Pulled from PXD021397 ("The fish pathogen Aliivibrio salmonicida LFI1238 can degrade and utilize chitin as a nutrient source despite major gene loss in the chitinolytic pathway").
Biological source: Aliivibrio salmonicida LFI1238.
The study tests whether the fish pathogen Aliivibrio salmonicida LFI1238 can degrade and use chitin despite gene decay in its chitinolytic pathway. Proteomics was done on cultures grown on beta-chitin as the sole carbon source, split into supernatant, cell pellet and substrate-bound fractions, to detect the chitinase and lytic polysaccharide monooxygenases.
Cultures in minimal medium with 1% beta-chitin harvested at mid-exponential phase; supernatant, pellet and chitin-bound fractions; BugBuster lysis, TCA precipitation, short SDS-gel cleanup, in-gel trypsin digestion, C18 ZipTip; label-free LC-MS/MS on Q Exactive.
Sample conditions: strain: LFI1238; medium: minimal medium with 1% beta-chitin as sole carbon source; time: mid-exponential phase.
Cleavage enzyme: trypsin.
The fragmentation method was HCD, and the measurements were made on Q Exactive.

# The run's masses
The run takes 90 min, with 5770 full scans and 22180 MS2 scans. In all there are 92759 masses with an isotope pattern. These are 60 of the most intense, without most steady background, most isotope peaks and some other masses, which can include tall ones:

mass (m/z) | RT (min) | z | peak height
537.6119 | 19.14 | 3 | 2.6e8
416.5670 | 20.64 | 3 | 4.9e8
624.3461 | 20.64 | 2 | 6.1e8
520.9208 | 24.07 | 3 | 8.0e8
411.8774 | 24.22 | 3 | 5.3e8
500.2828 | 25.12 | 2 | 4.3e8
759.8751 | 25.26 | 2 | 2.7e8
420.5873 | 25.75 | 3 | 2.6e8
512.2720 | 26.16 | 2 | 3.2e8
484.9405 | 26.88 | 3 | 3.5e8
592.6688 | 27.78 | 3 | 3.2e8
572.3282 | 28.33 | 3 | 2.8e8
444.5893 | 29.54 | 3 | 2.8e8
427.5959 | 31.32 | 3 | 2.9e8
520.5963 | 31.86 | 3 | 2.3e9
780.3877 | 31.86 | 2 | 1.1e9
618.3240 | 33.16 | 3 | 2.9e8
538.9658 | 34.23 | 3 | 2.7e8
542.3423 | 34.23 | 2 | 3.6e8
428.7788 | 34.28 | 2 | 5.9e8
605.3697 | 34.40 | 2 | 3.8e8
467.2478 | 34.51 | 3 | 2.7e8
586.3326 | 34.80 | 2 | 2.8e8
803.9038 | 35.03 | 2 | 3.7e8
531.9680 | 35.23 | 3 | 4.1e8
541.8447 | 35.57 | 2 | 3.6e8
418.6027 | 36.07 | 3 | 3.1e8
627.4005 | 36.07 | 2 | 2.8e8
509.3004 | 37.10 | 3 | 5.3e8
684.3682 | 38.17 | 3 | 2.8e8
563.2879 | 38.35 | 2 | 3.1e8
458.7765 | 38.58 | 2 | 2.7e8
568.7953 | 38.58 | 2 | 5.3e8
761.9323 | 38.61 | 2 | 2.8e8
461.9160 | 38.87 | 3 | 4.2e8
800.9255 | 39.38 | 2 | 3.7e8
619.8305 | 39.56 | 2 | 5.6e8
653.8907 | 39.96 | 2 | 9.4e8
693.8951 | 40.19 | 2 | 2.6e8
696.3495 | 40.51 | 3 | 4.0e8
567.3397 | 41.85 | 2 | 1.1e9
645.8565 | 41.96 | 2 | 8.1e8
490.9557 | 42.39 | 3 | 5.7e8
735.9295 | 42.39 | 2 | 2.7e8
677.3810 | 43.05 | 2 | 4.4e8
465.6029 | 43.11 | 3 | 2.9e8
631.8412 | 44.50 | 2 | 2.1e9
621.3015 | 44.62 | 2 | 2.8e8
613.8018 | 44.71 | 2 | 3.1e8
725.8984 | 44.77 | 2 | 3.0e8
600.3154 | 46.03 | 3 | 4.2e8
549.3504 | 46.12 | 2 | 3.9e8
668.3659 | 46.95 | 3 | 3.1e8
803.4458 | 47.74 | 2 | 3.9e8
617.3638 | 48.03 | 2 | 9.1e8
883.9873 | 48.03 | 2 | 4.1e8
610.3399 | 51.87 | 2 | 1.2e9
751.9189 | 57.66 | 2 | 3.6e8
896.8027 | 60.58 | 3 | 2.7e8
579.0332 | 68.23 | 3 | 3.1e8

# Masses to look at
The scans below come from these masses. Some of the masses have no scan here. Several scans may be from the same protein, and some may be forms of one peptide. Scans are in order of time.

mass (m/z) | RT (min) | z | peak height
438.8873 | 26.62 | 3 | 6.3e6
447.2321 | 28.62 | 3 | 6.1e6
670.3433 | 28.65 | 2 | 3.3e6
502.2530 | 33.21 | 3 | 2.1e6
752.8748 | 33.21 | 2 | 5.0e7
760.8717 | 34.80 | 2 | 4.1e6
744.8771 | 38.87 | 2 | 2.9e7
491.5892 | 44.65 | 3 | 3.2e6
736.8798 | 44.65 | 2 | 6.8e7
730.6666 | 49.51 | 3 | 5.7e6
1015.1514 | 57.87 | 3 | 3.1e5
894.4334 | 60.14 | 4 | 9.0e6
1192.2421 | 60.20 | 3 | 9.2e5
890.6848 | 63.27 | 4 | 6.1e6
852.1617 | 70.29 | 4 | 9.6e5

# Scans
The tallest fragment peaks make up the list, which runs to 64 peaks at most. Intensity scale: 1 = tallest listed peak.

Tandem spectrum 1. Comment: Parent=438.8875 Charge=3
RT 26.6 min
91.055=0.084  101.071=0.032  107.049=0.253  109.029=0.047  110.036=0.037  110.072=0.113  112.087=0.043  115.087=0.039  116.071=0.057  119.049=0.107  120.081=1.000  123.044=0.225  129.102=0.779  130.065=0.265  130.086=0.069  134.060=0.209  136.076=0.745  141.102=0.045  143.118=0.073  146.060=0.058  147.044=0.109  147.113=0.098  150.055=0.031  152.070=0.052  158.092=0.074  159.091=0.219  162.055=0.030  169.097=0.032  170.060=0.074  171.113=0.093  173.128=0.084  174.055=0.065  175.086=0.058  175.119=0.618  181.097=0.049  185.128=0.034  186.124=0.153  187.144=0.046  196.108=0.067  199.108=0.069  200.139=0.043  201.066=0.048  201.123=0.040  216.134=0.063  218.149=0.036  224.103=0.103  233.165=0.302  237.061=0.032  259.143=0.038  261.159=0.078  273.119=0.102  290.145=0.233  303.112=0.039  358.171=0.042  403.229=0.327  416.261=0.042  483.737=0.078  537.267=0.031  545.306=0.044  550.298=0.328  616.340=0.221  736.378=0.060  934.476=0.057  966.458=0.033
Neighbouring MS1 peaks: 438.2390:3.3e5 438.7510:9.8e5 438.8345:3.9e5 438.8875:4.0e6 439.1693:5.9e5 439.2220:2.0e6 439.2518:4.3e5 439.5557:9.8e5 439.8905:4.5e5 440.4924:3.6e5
Peaks accounted for: 175.119 [y1], 290.145 [y2], 403.229 [y3], 550.298 [y4], 966.458 [y7], 483.737 [y7++], 158.092 [y1-NH3], 273.119 [y2-NH3], 171.113 [int. PT-CO], 181.097 [int. PT-H2O], 186.124 [int. GK], 199.108 [int. PT], 233.165 [int. FI-CO], 261.159 [int. FI], 112.087 [imm(R-NH3)], 120.081 [imm(F)], 136.076 [imm(Y)], 159.091 [imm(W)]
Top candidate: YGKPTW(diox)FIDR (speculative)

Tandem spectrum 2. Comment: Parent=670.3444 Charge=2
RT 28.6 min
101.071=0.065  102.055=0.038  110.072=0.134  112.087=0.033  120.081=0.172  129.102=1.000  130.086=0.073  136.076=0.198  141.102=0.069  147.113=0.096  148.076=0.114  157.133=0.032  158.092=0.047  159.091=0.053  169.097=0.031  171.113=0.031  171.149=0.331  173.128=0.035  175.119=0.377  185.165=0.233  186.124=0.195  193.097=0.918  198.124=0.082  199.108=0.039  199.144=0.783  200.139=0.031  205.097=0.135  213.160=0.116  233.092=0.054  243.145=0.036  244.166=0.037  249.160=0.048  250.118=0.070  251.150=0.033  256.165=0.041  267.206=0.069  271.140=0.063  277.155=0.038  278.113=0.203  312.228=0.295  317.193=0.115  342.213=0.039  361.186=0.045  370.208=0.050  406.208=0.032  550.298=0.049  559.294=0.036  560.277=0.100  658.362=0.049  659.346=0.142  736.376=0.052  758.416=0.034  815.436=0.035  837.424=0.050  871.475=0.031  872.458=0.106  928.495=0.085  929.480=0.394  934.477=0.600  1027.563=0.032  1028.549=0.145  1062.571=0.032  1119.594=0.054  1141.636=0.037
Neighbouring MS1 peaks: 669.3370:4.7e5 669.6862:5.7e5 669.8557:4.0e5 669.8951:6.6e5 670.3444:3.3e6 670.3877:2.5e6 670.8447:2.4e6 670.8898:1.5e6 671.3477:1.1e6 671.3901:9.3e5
Peaks accounted for: 175.119 [y1], 550.298 [y4], 736.376 [y5], 837.424 [y6], 934.477 [y7], 1062.571 [y8], 1119.594 [y9], 278.113 [b2], 406.208 [b3], 158.092 [y1-NH3], 193.097 [a1], 250.118 [a2], 112.087 [imm(R-NH3)], 120.081 [imm(F)], 136.076 [imm(Y)], 159.091 [imm(W)]
Top candidate: (cam)-YGKPTWFIDR (good)

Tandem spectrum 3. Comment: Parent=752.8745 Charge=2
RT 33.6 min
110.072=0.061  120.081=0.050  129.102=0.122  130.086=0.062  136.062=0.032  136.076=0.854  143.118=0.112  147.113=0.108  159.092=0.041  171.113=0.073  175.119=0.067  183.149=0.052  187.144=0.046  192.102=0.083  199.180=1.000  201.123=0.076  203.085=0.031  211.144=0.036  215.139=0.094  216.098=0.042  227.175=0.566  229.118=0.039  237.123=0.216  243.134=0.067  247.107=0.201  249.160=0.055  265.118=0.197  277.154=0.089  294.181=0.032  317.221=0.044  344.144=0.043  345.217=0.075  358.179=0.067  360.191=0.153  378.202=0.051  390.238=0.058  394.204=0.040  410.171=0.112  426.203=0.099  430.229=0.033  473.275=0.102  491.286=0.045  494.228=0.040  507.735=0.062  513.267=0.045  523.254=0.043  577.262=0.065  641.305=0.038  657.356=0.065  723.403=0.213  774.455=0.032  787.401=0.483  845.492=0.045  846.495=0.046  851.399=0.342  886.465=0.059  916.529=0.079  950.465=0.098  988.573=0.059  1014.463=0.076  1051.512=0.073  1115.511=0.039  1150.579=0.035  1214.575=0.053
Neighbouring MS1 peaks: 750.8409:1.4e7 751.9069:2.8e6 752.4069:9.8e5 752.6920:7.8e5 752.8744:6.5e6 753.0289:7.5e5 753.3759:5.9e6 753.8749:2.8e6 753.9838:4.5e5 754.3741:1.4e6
Peaks accounted for: 147.113 [y1], 494.228 [y4], 851.399 [y7], 426.203 [y7++], 1014.463 [y8], 507.735 [y8++], 1115.511 [y9], 227.175 [b2], 390.238 [b3], 491.286 [b4], 129.102 [y1-H2O], 130.086 [y1-NH3], 430.229 [y4-CH4SO], 577.262 [y5-CH4SO], 787.401 [y7-CH4SO], 394.204 [y7-CH4SO++], 950.465 [y8-CH4SO], 1051.512 [y9-CH4SO], 1214.575 [y10-CH4SO], 473.275 [b4-H2O], 199.180 [a2], 183.149 [int. PL-CO], 211.144 [int. PL], 237.123 [int. YT-CO], 247.107 [int. YT-H2O], 249.160 [int. IY-CO], 265.118 [int. YT], 277.154 [int. IY], 358.179 [int. PLM(ox)], 360.191 [int. IYT-H2O], 378.202 [int. IYT], 136.076 [imm(Y)]
Top candidate: LIYTYPLM(ox)M(ox)AEK (firm)

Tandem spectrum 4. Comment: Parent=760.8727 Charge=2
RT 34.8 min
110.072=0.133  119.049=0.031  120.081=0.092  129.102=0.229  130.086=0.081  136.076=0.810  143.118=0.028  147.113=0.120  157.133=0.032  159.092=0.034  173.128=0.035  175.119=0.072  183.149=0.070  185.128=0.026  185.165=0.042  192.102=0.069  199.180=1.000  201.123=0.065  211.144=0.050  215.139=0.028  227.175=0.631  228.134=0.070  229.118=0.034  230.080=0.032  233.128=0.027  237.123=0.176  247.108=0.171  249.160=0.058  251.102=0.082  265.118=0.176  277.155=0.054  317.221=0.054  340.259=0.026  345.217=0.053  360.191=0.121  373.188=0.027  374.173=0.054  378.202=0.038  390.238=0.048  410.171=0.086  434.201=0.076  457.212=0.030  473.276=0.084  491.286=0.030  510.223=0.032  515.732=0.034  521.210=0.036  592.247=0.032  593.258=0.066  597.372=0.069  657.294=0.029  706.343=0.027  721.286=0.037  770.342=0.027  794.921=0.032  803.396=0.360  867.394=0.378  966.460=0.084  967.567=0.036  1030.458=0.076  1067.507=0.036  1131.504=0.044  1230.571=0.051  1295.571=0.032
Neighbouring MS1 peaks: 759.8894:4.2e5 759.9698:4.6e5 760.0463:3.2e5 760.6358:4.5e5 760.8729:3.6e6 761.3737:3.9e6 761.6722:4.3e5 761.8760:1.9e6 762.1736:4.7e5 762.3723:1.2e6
Against scan 3, this peptide measures about 16.00 Da heavier. The peaks in common include scan 3's b2, b3, b4 and y1. Shifted by that mass, divided by the ion's charge: that scan's y4 to 510.223, y7 to 867.394, y7++ to 434.201, y8 to 1030.458, y8++ to 515.732.
Peaks accounted for: 147.113 [y1], 510.223 [y4], 770.342 [y6], 867.394 [y7], 434.201 [y7++], 1030.458 [y8], 515.732 [y8++], 1131.504 [y9], 227.175 [b2], 390.238 [b3], 491.286 [b4], 129.102 [y1-H2O], 130.086 [y1-NH3], 593.258 [y5-CH4SO], 706.343 [y6-CH4SO], 803.396 [y7-CH4SO], 966.460 [y8-CH4SO], 1067.507 [y9-CH4SO], 1230.571 [y10-CH4SO], 473.276 [b4-H2O], 199.180 [a2], 183.149 [int. PL-CO], 211.144 [int. PL], 237.123 [int. YT-CO], 247.108 [int. YT-H2O], 249.160 [int. IY-CO], 265.118 [int. YT], 277.155 [int. IY], 360.191 [int. IYT-H2O], 378.202 [int. IYT], 521.210 [int. PLM(ox)M(diox)], 592.247 [int. PLM(ox)M(diox)A], 721.286 [int. PLM(ox)M(diox)AE], 136.076 [imm(Y)]
Top candidate: LIYTYPLM(ox)M(diox)AEK (good)

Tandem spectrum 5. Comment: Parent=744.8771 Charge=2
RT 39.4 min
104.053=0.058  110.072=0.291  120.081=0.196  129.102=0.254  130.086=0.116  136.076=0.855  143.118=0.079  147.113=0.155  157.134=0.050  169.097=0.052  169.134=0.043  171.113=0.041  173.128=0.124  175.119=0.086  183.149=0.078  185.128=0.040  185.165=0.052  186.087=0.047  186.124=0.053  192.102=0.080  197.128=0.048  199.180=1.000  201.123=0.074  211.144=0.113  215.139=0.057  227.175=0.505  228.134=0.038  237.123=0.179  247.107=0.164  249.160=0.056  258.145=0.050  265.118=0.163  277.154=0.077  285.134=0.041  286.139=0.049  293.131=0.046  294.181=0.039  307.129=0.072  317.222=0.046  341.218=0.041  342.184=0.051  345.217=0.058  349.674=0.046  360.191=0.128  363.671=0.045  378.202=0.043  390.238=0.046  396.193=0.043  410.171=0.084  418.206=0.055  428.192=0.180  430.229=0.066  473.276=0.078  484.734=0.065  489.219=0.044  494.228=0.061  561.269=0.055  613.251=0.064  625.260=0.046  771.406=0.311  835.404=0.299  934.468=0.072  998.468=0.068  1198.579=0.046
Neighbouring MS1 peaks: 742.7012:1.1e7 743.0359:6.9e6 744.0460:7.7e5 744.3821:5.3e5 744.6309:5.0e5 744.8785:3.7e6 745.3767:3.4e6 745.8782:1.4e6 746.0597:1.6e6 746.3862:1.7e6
Compared with scan 3, this peptide measures about 15.99 Da lighter. Shared peaks include that scan's b2, b3, y1 and y4. Shifted by that mass, divided by the ion's charge: that scan's y7 to 835.404, y7++ to 418.206, y8 to 998.468.
Peaks accounted for: 147.113 [y1], 494.228 [y4], 835.404 [y7], 418.206 [y7++], 998.468 [y8], 227.175 [b2], 390.238 [b3], 129.102 [y1-H2O], 130.086 [y1-NH3], 258.145 [y2-H2O], 430.229 [y4-CH4SO], 561.269 [y5-CH4SO], 771.406 [y7-CH4SO], 934.468 [y8-CH4SO], 1198.579 [y10-CH4SO], 473.276 [b4-H2O], 199.180 [a2], 183.149 [int. PL-CO], 211.144 [int. PL], 237.123 [int. YT-CO], 247.107 [int. YT-H2O], 249.160 [int. IY-CO], 265.118 [int. YT], 277.154 [int. IY], 342.184 [int. PLM], 360.191 [int. IYT-H2O], 378.202 [int. IYT], 489.219 [int. PLMM(ox)], 104.053 [imm(M)], 136.076 [imm(Y)]
Top candidate: LIYTYPLMM(ox)AEK (good)

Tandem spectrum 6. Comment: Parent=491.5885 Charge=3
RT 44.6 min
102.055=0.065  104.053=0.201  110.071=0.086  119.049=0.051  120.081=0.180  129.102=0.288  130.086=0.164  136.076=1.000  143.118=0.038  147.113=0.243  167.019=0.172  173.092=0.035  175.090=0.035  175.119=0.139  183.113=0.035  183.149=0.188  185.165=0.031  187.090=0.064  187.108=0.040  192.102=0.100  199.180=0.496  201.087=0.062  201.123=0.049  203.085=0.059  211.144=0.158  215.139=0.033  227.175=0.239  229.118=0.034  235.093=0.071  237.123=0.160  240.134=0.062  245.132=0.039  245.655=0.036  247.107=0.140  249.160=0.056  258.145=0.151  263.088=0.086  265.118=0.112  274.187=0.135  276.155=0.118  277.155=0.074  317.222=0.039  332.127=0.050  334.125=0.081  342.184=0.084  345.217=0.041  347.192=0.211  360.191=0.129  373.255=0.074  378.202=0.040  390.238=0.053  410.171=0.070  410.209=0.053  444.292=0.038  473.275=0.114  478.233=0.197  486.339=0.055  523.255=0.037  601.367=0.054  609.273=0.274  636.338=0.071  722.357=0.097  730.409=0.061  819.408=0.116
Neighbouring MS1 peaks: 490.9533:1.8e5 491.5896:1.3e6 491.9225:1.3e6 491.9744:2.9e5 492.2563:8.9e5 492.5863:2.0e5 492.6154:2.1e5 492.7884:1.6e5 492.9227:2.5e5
Relative to scan 5, this peptide measures about 16.00 Da lighter. Recurring here: that scan's b2, b3 and y1. Moved by the same mass, divided by the ion's charge: that scan's y4 to 478.233, y7 to 819.408, y7++ to 410.209.
Peaks accounted for: 147.113 [y1], 276.155 [y2], 347.192 [y3], 478.233 [y4], 609.273 [y5], 722.357 [y6], 819.408 [y7], 410.209 [y7++], 227.175 [b2], 390.238 [b3], 129.102 [y1-H2O], 130.086 [y1-NH3], 258.145 [y2-H2O], 473.275 [b4-H2O], 636.338 [b5-H2O], 199.180 [a2], 173.092 [int. AE-CO], 175.090 [int. MA-CO], 183.149 [int. PL-CO], 201.087 [int. AE], 203.085 [int. MA], 211.144 [int. PL], 235.093 [int. MM-CO], 237.123 [int. YT-CO], 245.132 [int. LM], 247.107 [int. YT-H2O], 249.160 [int. IY-CO], 263.088 [int. MM], 265.118 [int. YT], 277.155 [int. IY], 332.127 [int. MAE], 334.125 [int. MMA], 342.184 [int. PLM], 360.191 [int. IYT-H2O], 378.202 [int. IYT], 102.055 [imm(E)], 104.053 [imm(M)], 136.076 [imm(Y)]
Top candidate: LIYTYPLMMAEK (firm)

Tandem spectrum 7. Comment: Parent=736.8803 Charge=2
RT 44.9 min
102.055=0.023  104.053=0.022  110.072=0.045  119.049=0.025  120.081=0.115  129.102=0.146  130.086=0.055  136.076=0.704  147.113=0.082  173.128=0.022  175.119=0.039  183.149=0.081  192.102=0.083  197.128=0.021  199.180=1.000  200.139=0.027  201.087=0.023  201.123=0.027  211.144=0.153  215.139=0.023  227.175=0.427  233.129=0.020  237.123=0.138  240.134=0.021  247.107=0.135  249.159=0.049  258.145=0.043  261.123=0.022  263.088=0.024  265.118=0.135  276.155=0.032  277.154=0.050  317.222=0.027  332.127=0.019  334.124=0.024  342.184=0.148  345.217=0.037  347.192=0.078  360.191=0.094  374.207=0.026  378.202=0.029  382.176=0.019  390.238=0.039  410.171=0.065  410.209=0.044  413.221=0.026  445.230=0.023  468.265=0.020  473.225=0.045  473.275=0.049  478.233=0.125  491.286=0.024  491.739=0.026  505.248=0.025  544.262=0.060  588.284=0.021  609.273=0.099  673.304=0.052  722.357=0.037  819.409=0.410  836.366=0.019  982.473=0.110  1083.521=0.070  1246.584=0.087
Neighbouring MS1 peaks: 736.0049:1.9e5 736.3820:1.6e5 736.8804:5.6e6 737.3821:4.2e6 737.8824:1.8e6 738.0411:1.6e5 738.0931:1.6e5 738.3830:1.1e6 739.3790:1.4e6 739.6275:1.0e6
Same neutral mass as scan 6, at another charge and at about the same time. Shared peaks include scan 6's y1, y2, y3, y4, y5, y6, y7 and y7++.
Peaks accounted for: 147.113 [y1], 276.155 [y2], 347.192 [y3], 478.233 [y4], 609.273 [y5], 722.357 [y6], 819.409 [y7], 410.209 [y7++], 982.473 [y8], 491.739 [y8++], 1083.521 [y9], 1246.584 [y10], 227.175 [b2], 390.238 [b3], 491.286 [b4], 129.102 [y1-H2O], 130.086 [y1-NH3], 258.145 [y2-H2O], 473.275 [b4-H2O], 199.180 [a2], 183.149 [int. PL-CO], 201.087 [int. AE], 211.144 [int. PL], 233.129 [int. YP-CO], 237.123 [int. YT-CO], 247.107 [int. YT-H2O], 249.159 [int. IY-CO], 261.123 [int. YP], 263.088 [int. MM], 265.118 [int. YT], 277.154 [int. IY], 332.127 [int. MAE], 334.124 [int. MMA], 342.184 [int. PLM], 360.191 [int. IYT-H2O], 374.207 [int. YPL], 378.202 [int. IYT], 473.225 [int. PLMM], 505.248 [int. YPLM], 544.262 [int. PLMMA], 673.304 [int. PLMMAE], 102.055 [imm(E)], 104.053 [imm(M)], 136.076 [imm(Y)]
Top candidate: LIYTYPLMMAEK (firm)

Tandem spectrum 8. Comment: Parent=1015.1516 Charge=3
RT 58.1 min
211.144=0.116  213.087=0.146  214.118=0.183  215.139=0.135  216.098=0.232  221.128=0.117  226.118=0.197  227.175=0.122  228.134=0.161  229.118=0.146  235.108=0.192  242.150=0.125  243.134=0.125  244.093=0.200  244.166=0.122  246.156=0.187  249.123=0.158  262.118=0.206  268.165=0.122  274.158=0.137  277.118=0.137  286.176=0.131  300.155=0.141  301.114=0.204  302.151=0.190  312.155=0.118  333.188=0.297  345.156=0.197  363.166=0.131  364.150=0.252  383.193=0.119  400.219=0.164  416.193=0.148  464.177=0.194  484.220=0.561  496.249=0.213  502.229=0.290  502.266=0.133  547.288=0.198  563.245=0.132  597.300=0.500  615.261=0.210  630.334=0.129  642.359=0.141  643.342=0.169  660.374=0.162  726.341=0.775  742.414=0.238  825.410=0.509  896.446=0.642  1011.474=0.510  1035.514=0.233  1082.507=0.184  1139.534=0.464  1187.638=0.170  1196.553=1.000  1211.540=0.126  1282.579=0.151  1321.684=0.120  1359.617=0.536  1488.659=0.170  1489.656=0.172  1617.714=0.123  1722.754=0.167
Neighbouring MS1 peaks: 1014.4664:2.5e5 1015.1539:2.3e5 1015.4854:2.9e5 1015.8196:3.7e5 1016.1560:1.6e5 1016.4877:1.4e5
Peaks accounted for: 246.156 [y2], 333.188 [y3], 496.249 [y4], 597.300 [y5], 726.341 [y6], 825.410 [y7], 896.446 [y8], 1011.474 [y9], 1082.507 [y10], 1139.534 [y11], 1196.553 [y12], 1359.617 [y13], 1488.659 [y14], 1722.754 [y16], 262.118 [b2], 363.166 [b3], 547.288 [b5], 660.374 [b6], 1321.684 [b12], 1617.714 [y15-H2O], 345.156 [b3-H2O], 416.193 [b4-H2O], 642.359 [b6-H2O], 643.342 [b6-NH3], 742.414 [b7-NH3], 214.118 [int. NV], 216.098 [int. NT], 227.175 [int. LL], 229.118 [int. VE], 235.108 [int. SF], 244.093 [int. EN], 249.123 [int. FE-CO], 268.165 [int. TAL-H2O], 277.118 [int. FE], 286.176 [int. TAL], 300.155 [int. AVE], 301.114 [int. GEN], 364.150 [int. SFE], 400.219 [int. NTAL], 464.177 [int. YGEN], 1489.656 [y14 M+1]
Top candidate: FNTALLVYGENVSFEYGGADAVETYSAR (firm)

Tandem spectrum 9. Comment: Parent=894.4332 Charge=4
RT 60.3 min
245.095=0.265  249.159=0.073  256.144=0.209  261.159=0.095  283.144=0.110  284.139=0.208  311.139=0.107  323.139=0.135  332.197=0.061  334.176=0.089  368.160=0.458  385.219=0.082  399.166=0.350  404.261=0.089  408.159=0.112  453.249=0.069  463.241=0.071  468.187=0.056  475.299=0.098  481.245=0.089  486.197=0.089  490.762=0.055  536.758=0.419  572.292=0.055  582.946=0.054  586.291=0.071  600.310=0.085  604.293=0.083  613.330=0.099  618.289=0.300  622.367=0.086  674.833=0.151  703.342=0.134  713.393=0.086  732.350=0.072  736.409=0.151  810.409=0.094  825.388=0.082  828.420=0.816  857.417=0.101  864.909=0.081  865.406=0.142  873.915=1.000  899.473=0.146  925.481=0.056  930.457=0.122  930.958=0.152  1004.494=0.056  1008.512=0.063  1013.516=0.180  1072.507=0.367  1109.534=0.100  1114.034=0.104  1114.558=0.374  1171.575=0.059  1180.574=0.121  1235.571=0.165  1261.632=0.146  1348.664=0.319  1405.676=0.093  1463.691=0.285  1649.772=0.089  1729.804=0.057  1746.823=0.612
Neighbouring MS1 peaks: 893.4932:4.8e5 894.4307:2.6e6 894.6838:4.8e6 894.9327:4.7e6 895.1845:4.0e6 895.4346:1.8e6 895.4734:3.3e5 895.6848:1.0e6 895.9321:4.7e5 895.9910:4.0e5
Peaks accounted for: 404.261 [y3], 475.299 [y4], 622.367 [y5], 736.409 [y6], 899.473 [y7], 1013.516 [y8], 1114.558 [y9], 1261.632 [y10], 1463.691 [y12], 732.350 [y12++], 1649.772 [y13], 825.388 [y13++], 1746.823 [y14], 873.915 [y14++], 582.946 [y14+++], 930.457 [y15++], 600.310 [b5], 713.393 [b6], 828.420 [b7], 925.481 [b8], 463.241 [b8++], 1072.507 [b9], 536.758 [b9++], 1235.571 [b10], 618.289 [b10++], 1348.664 [b11], 674.833 [b11++], 1405.676 [b12], 703.342 [b12++], 1114.034 [b18++], 1729.804 [y14-NH3], 864.909 [y14-H2O++], 865.406 [y14-NH3++], 810.409 [b7-H2O], 1008.512 [b9-CH4SO], 1171.575 [b10-CH4SO], 245.095 [int. PM(ox)], 256.144 [int. PW-CO], 261.159 [int. FI], 283.144 [int. YF-CO], 284.139 [int. PW], 311.139 [int. YF], 334.176 [int. YLG], 368.160 [int. GYF], 385.219 [int. LDR], 399.166 [int. PWD], 408.159 [int. PM(ox)Y], 481.245 [int. LGYF], 486.197 [int. PWDS], 930.958 [y15++ M+1]
Top candidate: SQLDRIDPM(ox)YLGYFIPWDSFTNYNFATKR (firm)

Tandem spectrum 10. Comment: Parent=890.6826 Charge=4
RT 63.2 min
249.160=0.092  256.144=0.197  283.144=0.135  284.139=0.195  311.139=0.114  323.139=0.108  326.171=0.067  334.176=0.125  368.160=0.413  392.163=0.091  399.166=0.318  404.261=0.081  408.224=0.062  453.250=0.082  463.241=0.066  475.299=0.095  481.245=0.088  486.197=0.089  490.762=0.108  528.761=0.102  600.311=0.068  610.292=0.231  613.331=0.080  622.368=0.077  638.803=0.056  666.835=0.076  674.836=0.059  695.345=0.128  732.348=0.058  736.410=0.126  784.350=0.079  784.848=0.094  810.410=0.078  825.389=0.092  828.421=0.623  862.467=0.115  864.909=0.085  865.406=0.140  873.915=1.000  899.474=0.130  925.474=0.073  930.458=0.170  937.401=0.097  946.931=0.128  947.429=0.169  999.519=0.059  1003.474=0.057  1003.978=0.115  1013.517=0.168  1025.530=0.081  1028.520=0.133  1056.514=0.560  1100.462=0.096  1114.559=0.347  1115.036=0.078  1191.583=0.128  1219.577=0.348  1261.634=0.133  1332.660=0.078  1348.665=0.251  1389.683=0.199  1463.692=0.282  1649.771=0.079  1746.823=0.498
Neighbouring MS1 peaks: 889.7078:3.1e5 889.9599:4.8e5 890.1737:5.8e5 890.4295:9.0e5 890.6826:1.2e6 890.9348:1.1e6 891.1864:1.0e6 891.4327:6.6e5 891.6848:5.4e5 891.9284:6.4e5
Peaks accounted for: 404.261 [y3], 475.299 [y4], 622.368 [y5], 736.410 [y6], 899.474 [y7], 1013.517 [y8], 1114.559 [y9], 1261.634 [y10], 1348.665 [y11], 674.836 [y11++], 1463.692 [y12], 732.348 [y12++], 1649.771 [y13], 825.389 [y13++], 1746.823 [y14], 873.915 [y14++], 930.458 [y15++], 600.311 [b5], 828.421 [b7], 925.474 [b8], 463.241 [b8++], 1056.514 [b9], 528.761 [b9++], 1219.577 [b10], 610.292 [b10++], 1332.660 [b11], 666.835 [b11++], 1389.683 [b12], 695.345 [b12++], 864.909 [y14-H2O++], 865.406 [y14-NH3++], 810.410 [b7-H2O], 1028.520 [a9], 1191.583 [a10], 256.144 [int. PW-CO], 283.144 [int. YF-CO], 284.139 [int. PW], 311.139 [int. YF], 326.171 [int. IDP], 334.176 [int. YLG], 368.160 [int. GYF], 392.163 [int. PMY], 399.166 [int. PWD], 481.245 [int. LGYF], 486.197 [int. PWDS]
Top candidate: SQLDRIDPMYLGYFIPWDSFTNYNFATKR picked at isotope +1 (firm)

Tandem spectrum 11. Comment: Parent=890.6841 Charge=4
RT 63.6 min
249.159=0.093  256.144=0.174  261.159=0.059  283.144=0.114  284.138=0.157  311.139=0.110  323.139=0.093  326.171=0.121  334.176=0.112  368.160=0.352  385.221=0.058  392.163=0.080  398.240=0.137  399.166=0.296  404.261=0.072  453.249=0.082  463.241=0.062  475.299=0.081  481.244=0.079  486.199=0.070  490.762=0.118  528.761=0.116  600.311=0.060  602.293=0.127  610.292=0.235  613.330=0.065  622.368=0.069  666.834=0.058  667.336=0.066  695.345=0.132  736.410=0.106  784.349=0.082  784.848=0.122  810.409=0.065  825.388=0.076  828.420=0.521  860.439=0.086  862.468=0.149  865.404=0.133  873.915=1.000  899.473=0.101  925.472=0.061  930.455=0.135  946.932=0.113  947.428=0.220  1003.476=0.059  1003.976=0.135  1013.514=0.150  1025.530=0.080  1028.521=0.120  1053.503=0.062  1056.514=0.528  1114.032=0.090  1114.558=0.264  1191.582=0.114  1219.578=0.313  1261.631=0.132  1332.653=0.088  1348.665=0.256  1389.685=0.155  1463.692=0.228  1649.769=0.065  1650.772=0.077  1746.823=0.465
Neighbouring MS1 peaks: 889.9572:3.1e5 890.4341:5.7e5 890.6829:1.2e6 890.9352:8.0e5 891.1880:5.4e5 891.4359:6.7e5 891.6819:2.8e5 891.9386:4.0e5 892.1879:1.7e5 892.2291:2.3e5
Peaks accounted for: 404.261 [y3], 475.299 [y4], 622.368 [y5], 736.410 [y6], 899.473 [y7], 1013.514 [y8], 1114.558 [y9], 1261.631 [y10], 1348.665 [y11], 1463.692 [y12], 1649.769 [y13], 825.388 [y13++], 1746.823 [y14], 873.915 [y14++], 930.455 [y15++], 1114.032 [y18++], 600.311 [b5], 828.420 [b7], 925.472 [b8], 463.241 [b8++], 1056.514 [b9], 528.761 [b9++], 1219.578 [b10], 610.292 [b10++], 1332.653 [b11], 666.834 [b11++], 1389.685 [b12], 695.345 [b12++], 865.404 [y14-NH3++], 810.409 [b7-H2O], 1028.521 [a9], 1191.582 [a10], 256.144 [int. PW-CO], 261.159 [int. FI], 283.144 [int. YF-CO], 284.138 [int. PW], 311.139 [int. YF], 326.171 [int. IDP], 334.176 [int. YLG], 368.160 [int. GYF], 385.221 [int. LDR], 392.163 [int. PMY], 399.166 [int. PWD], 481.244 [int. LGYF], 486.199 [int. PWDS], 667.336 [b11++ M+1], 1650.772 [y13 M+1]
Top candidate: SQLDRIDPMYLGYFIPWDSFTNYNFATKR picked at isotope +1 (firm)

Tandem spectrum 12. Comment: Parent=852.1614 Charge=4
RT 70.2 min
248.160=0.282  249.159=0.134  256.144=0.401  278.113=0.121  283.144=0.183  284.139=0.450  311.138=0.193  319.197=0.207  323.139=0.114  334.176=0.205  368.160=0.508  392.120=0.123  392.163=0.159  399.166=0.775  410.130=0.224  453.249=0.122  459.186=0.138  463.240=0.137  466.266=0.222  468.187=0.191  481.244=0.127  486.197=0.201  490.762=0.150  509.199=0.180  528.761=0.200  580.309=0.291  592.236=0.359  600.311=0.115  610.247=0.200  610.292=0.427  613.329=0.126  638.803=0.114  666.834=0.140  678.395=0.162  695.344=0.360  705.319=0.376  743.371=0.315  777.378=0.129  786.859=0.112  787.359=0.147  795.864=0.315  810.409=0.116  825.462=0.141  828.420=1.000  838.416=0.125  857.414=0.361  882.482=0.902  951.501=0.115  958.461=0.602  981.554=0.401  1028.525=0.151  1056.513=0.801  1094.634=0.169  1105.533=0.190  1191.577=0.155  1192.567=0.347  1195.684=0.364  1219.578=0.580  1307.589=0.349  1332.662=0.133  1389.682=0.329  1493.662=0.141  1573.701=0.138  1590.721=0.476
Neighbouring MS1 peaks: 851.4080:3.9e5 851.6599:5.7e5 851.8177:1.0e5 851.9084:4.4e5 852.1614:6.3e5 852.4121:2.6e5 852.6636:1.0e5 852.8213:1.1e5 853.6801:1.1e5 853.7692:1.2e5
Peaks accounted for: 248.160 [y2], 319.197 [y3], 466.266 [y4], 580.309 [y5], 743.371 [y6], 857.414 [y7], 958.461 [y8], 1105.533 [y9], 1192.567 [y10], 1307.589 [y11], 1493.662 [y12], 1590.721 [y13], 795.864 [y13++], 600.311 [b5], 828.420 [b7], 463.240 [b8++], 1056.513 [b9], 528.761 [b9++], 1219.578 [b10], 610.292 [b10++], 1332.662 [b11], 666.834 [b11++], 1389.682 [b12], 695.344 [b12++], 1573.701 [y13-NH3], 786.859 [y13-H2O++], 810.409 [b7-H2O], 1028.525 [a9], 1191.577 [a10], 256.144 [int. PW-CO], 278.113 [int. NY], 283.144 [int. YF-CO], 284.139 [int. PW], 311.138 [int. YF], 334.176 [int. YLG], 368.160 [int. GYF], 392.163 [int. PMY], 399.166 [int. PWD], 481.244 [int. LGYF], 486.197 [int. PWDS], 787.359 [y13-H2O++ M+1]
Top candidate: SQLDRIDPMYLGYFIPWDSFTNYNFATK picked at isotope +3 (firm)

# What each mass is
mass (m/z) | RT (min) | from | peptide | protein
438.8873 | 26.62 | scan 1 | YGKPTW(diox)FIDR (only a guess) | Putative outer membrane protein (B6EPC2), if the peptide is right
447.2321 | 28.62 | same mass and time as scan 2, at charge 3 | (cam)-YGKPTWFIDR | Putative outer membrane protein (B6EPC2)
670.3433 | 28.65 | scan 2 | (cam)-YGKPTWFIDR | Putative outer membrane protein (B6EPC2)
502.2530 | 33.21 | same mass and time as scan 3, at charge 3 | LIYTYPLM(ox)M(ox)AEK | Putative outer membrane protein (B6EPC2)
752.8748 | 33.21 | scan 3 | LIYTYPLM(ox)M(ox)AEK | Putative outer membrane protein (B6EPC2)
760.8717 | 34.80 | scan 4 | LIYTYPLM(ox)M(diox)AEK | Putative outer membrane protein (B6EPC2)
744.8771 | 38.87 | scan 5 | LIYTYPLMM(ox)AEK | Putative outer membrane protein (B6EPC2)
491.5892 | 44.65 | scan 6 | LIYTYPLMMAEK | Putative outer membrane protein (B6EPC2)
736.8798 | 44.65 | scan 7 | LIYTYPLMMAEK | Putative outer membrane protein (B6EPC2)
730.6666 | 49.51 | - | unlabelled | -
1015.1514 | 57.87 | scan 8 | FNTALLVYGENVSFEYGGADAVETYSAR | Putative outer membrane protein (B6EPC2)
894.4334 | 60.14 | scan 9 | SQLDRIDPM(ox)YLGYFIPWDSFTNYNFATKR | Putative outer membrane protein (B6EPC2)
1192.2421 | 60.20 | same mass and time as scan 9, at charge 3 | SQLDRIDPM(ox)YLGYFIPWDSFTNYNFATKR | Putative outer membrane protein (B6EPC2)
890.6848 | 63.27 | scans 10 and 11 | SQLDRIDPMYLGYFIPWDSFTNYNFATKR picked at isotope +1 | Putative outer membrane protein (B6EPC2)
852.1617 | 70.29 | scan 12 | SQLDRIDPMYLGYFIPWDSFTNYNFATK picked at isotope +3 | Putative outer membrane protein (B6EPC2)

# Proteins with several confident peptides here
- Scans 2, 3, 4, 5, 6, 7, 8, 9, 10, 11 and 12: 5 peptides of Putative outer membrane protein (VSAL_I0165, B6EPC2). These scans cover residues 139-188 and 223-251 of its 367 residues. Scan 1 may belong here too.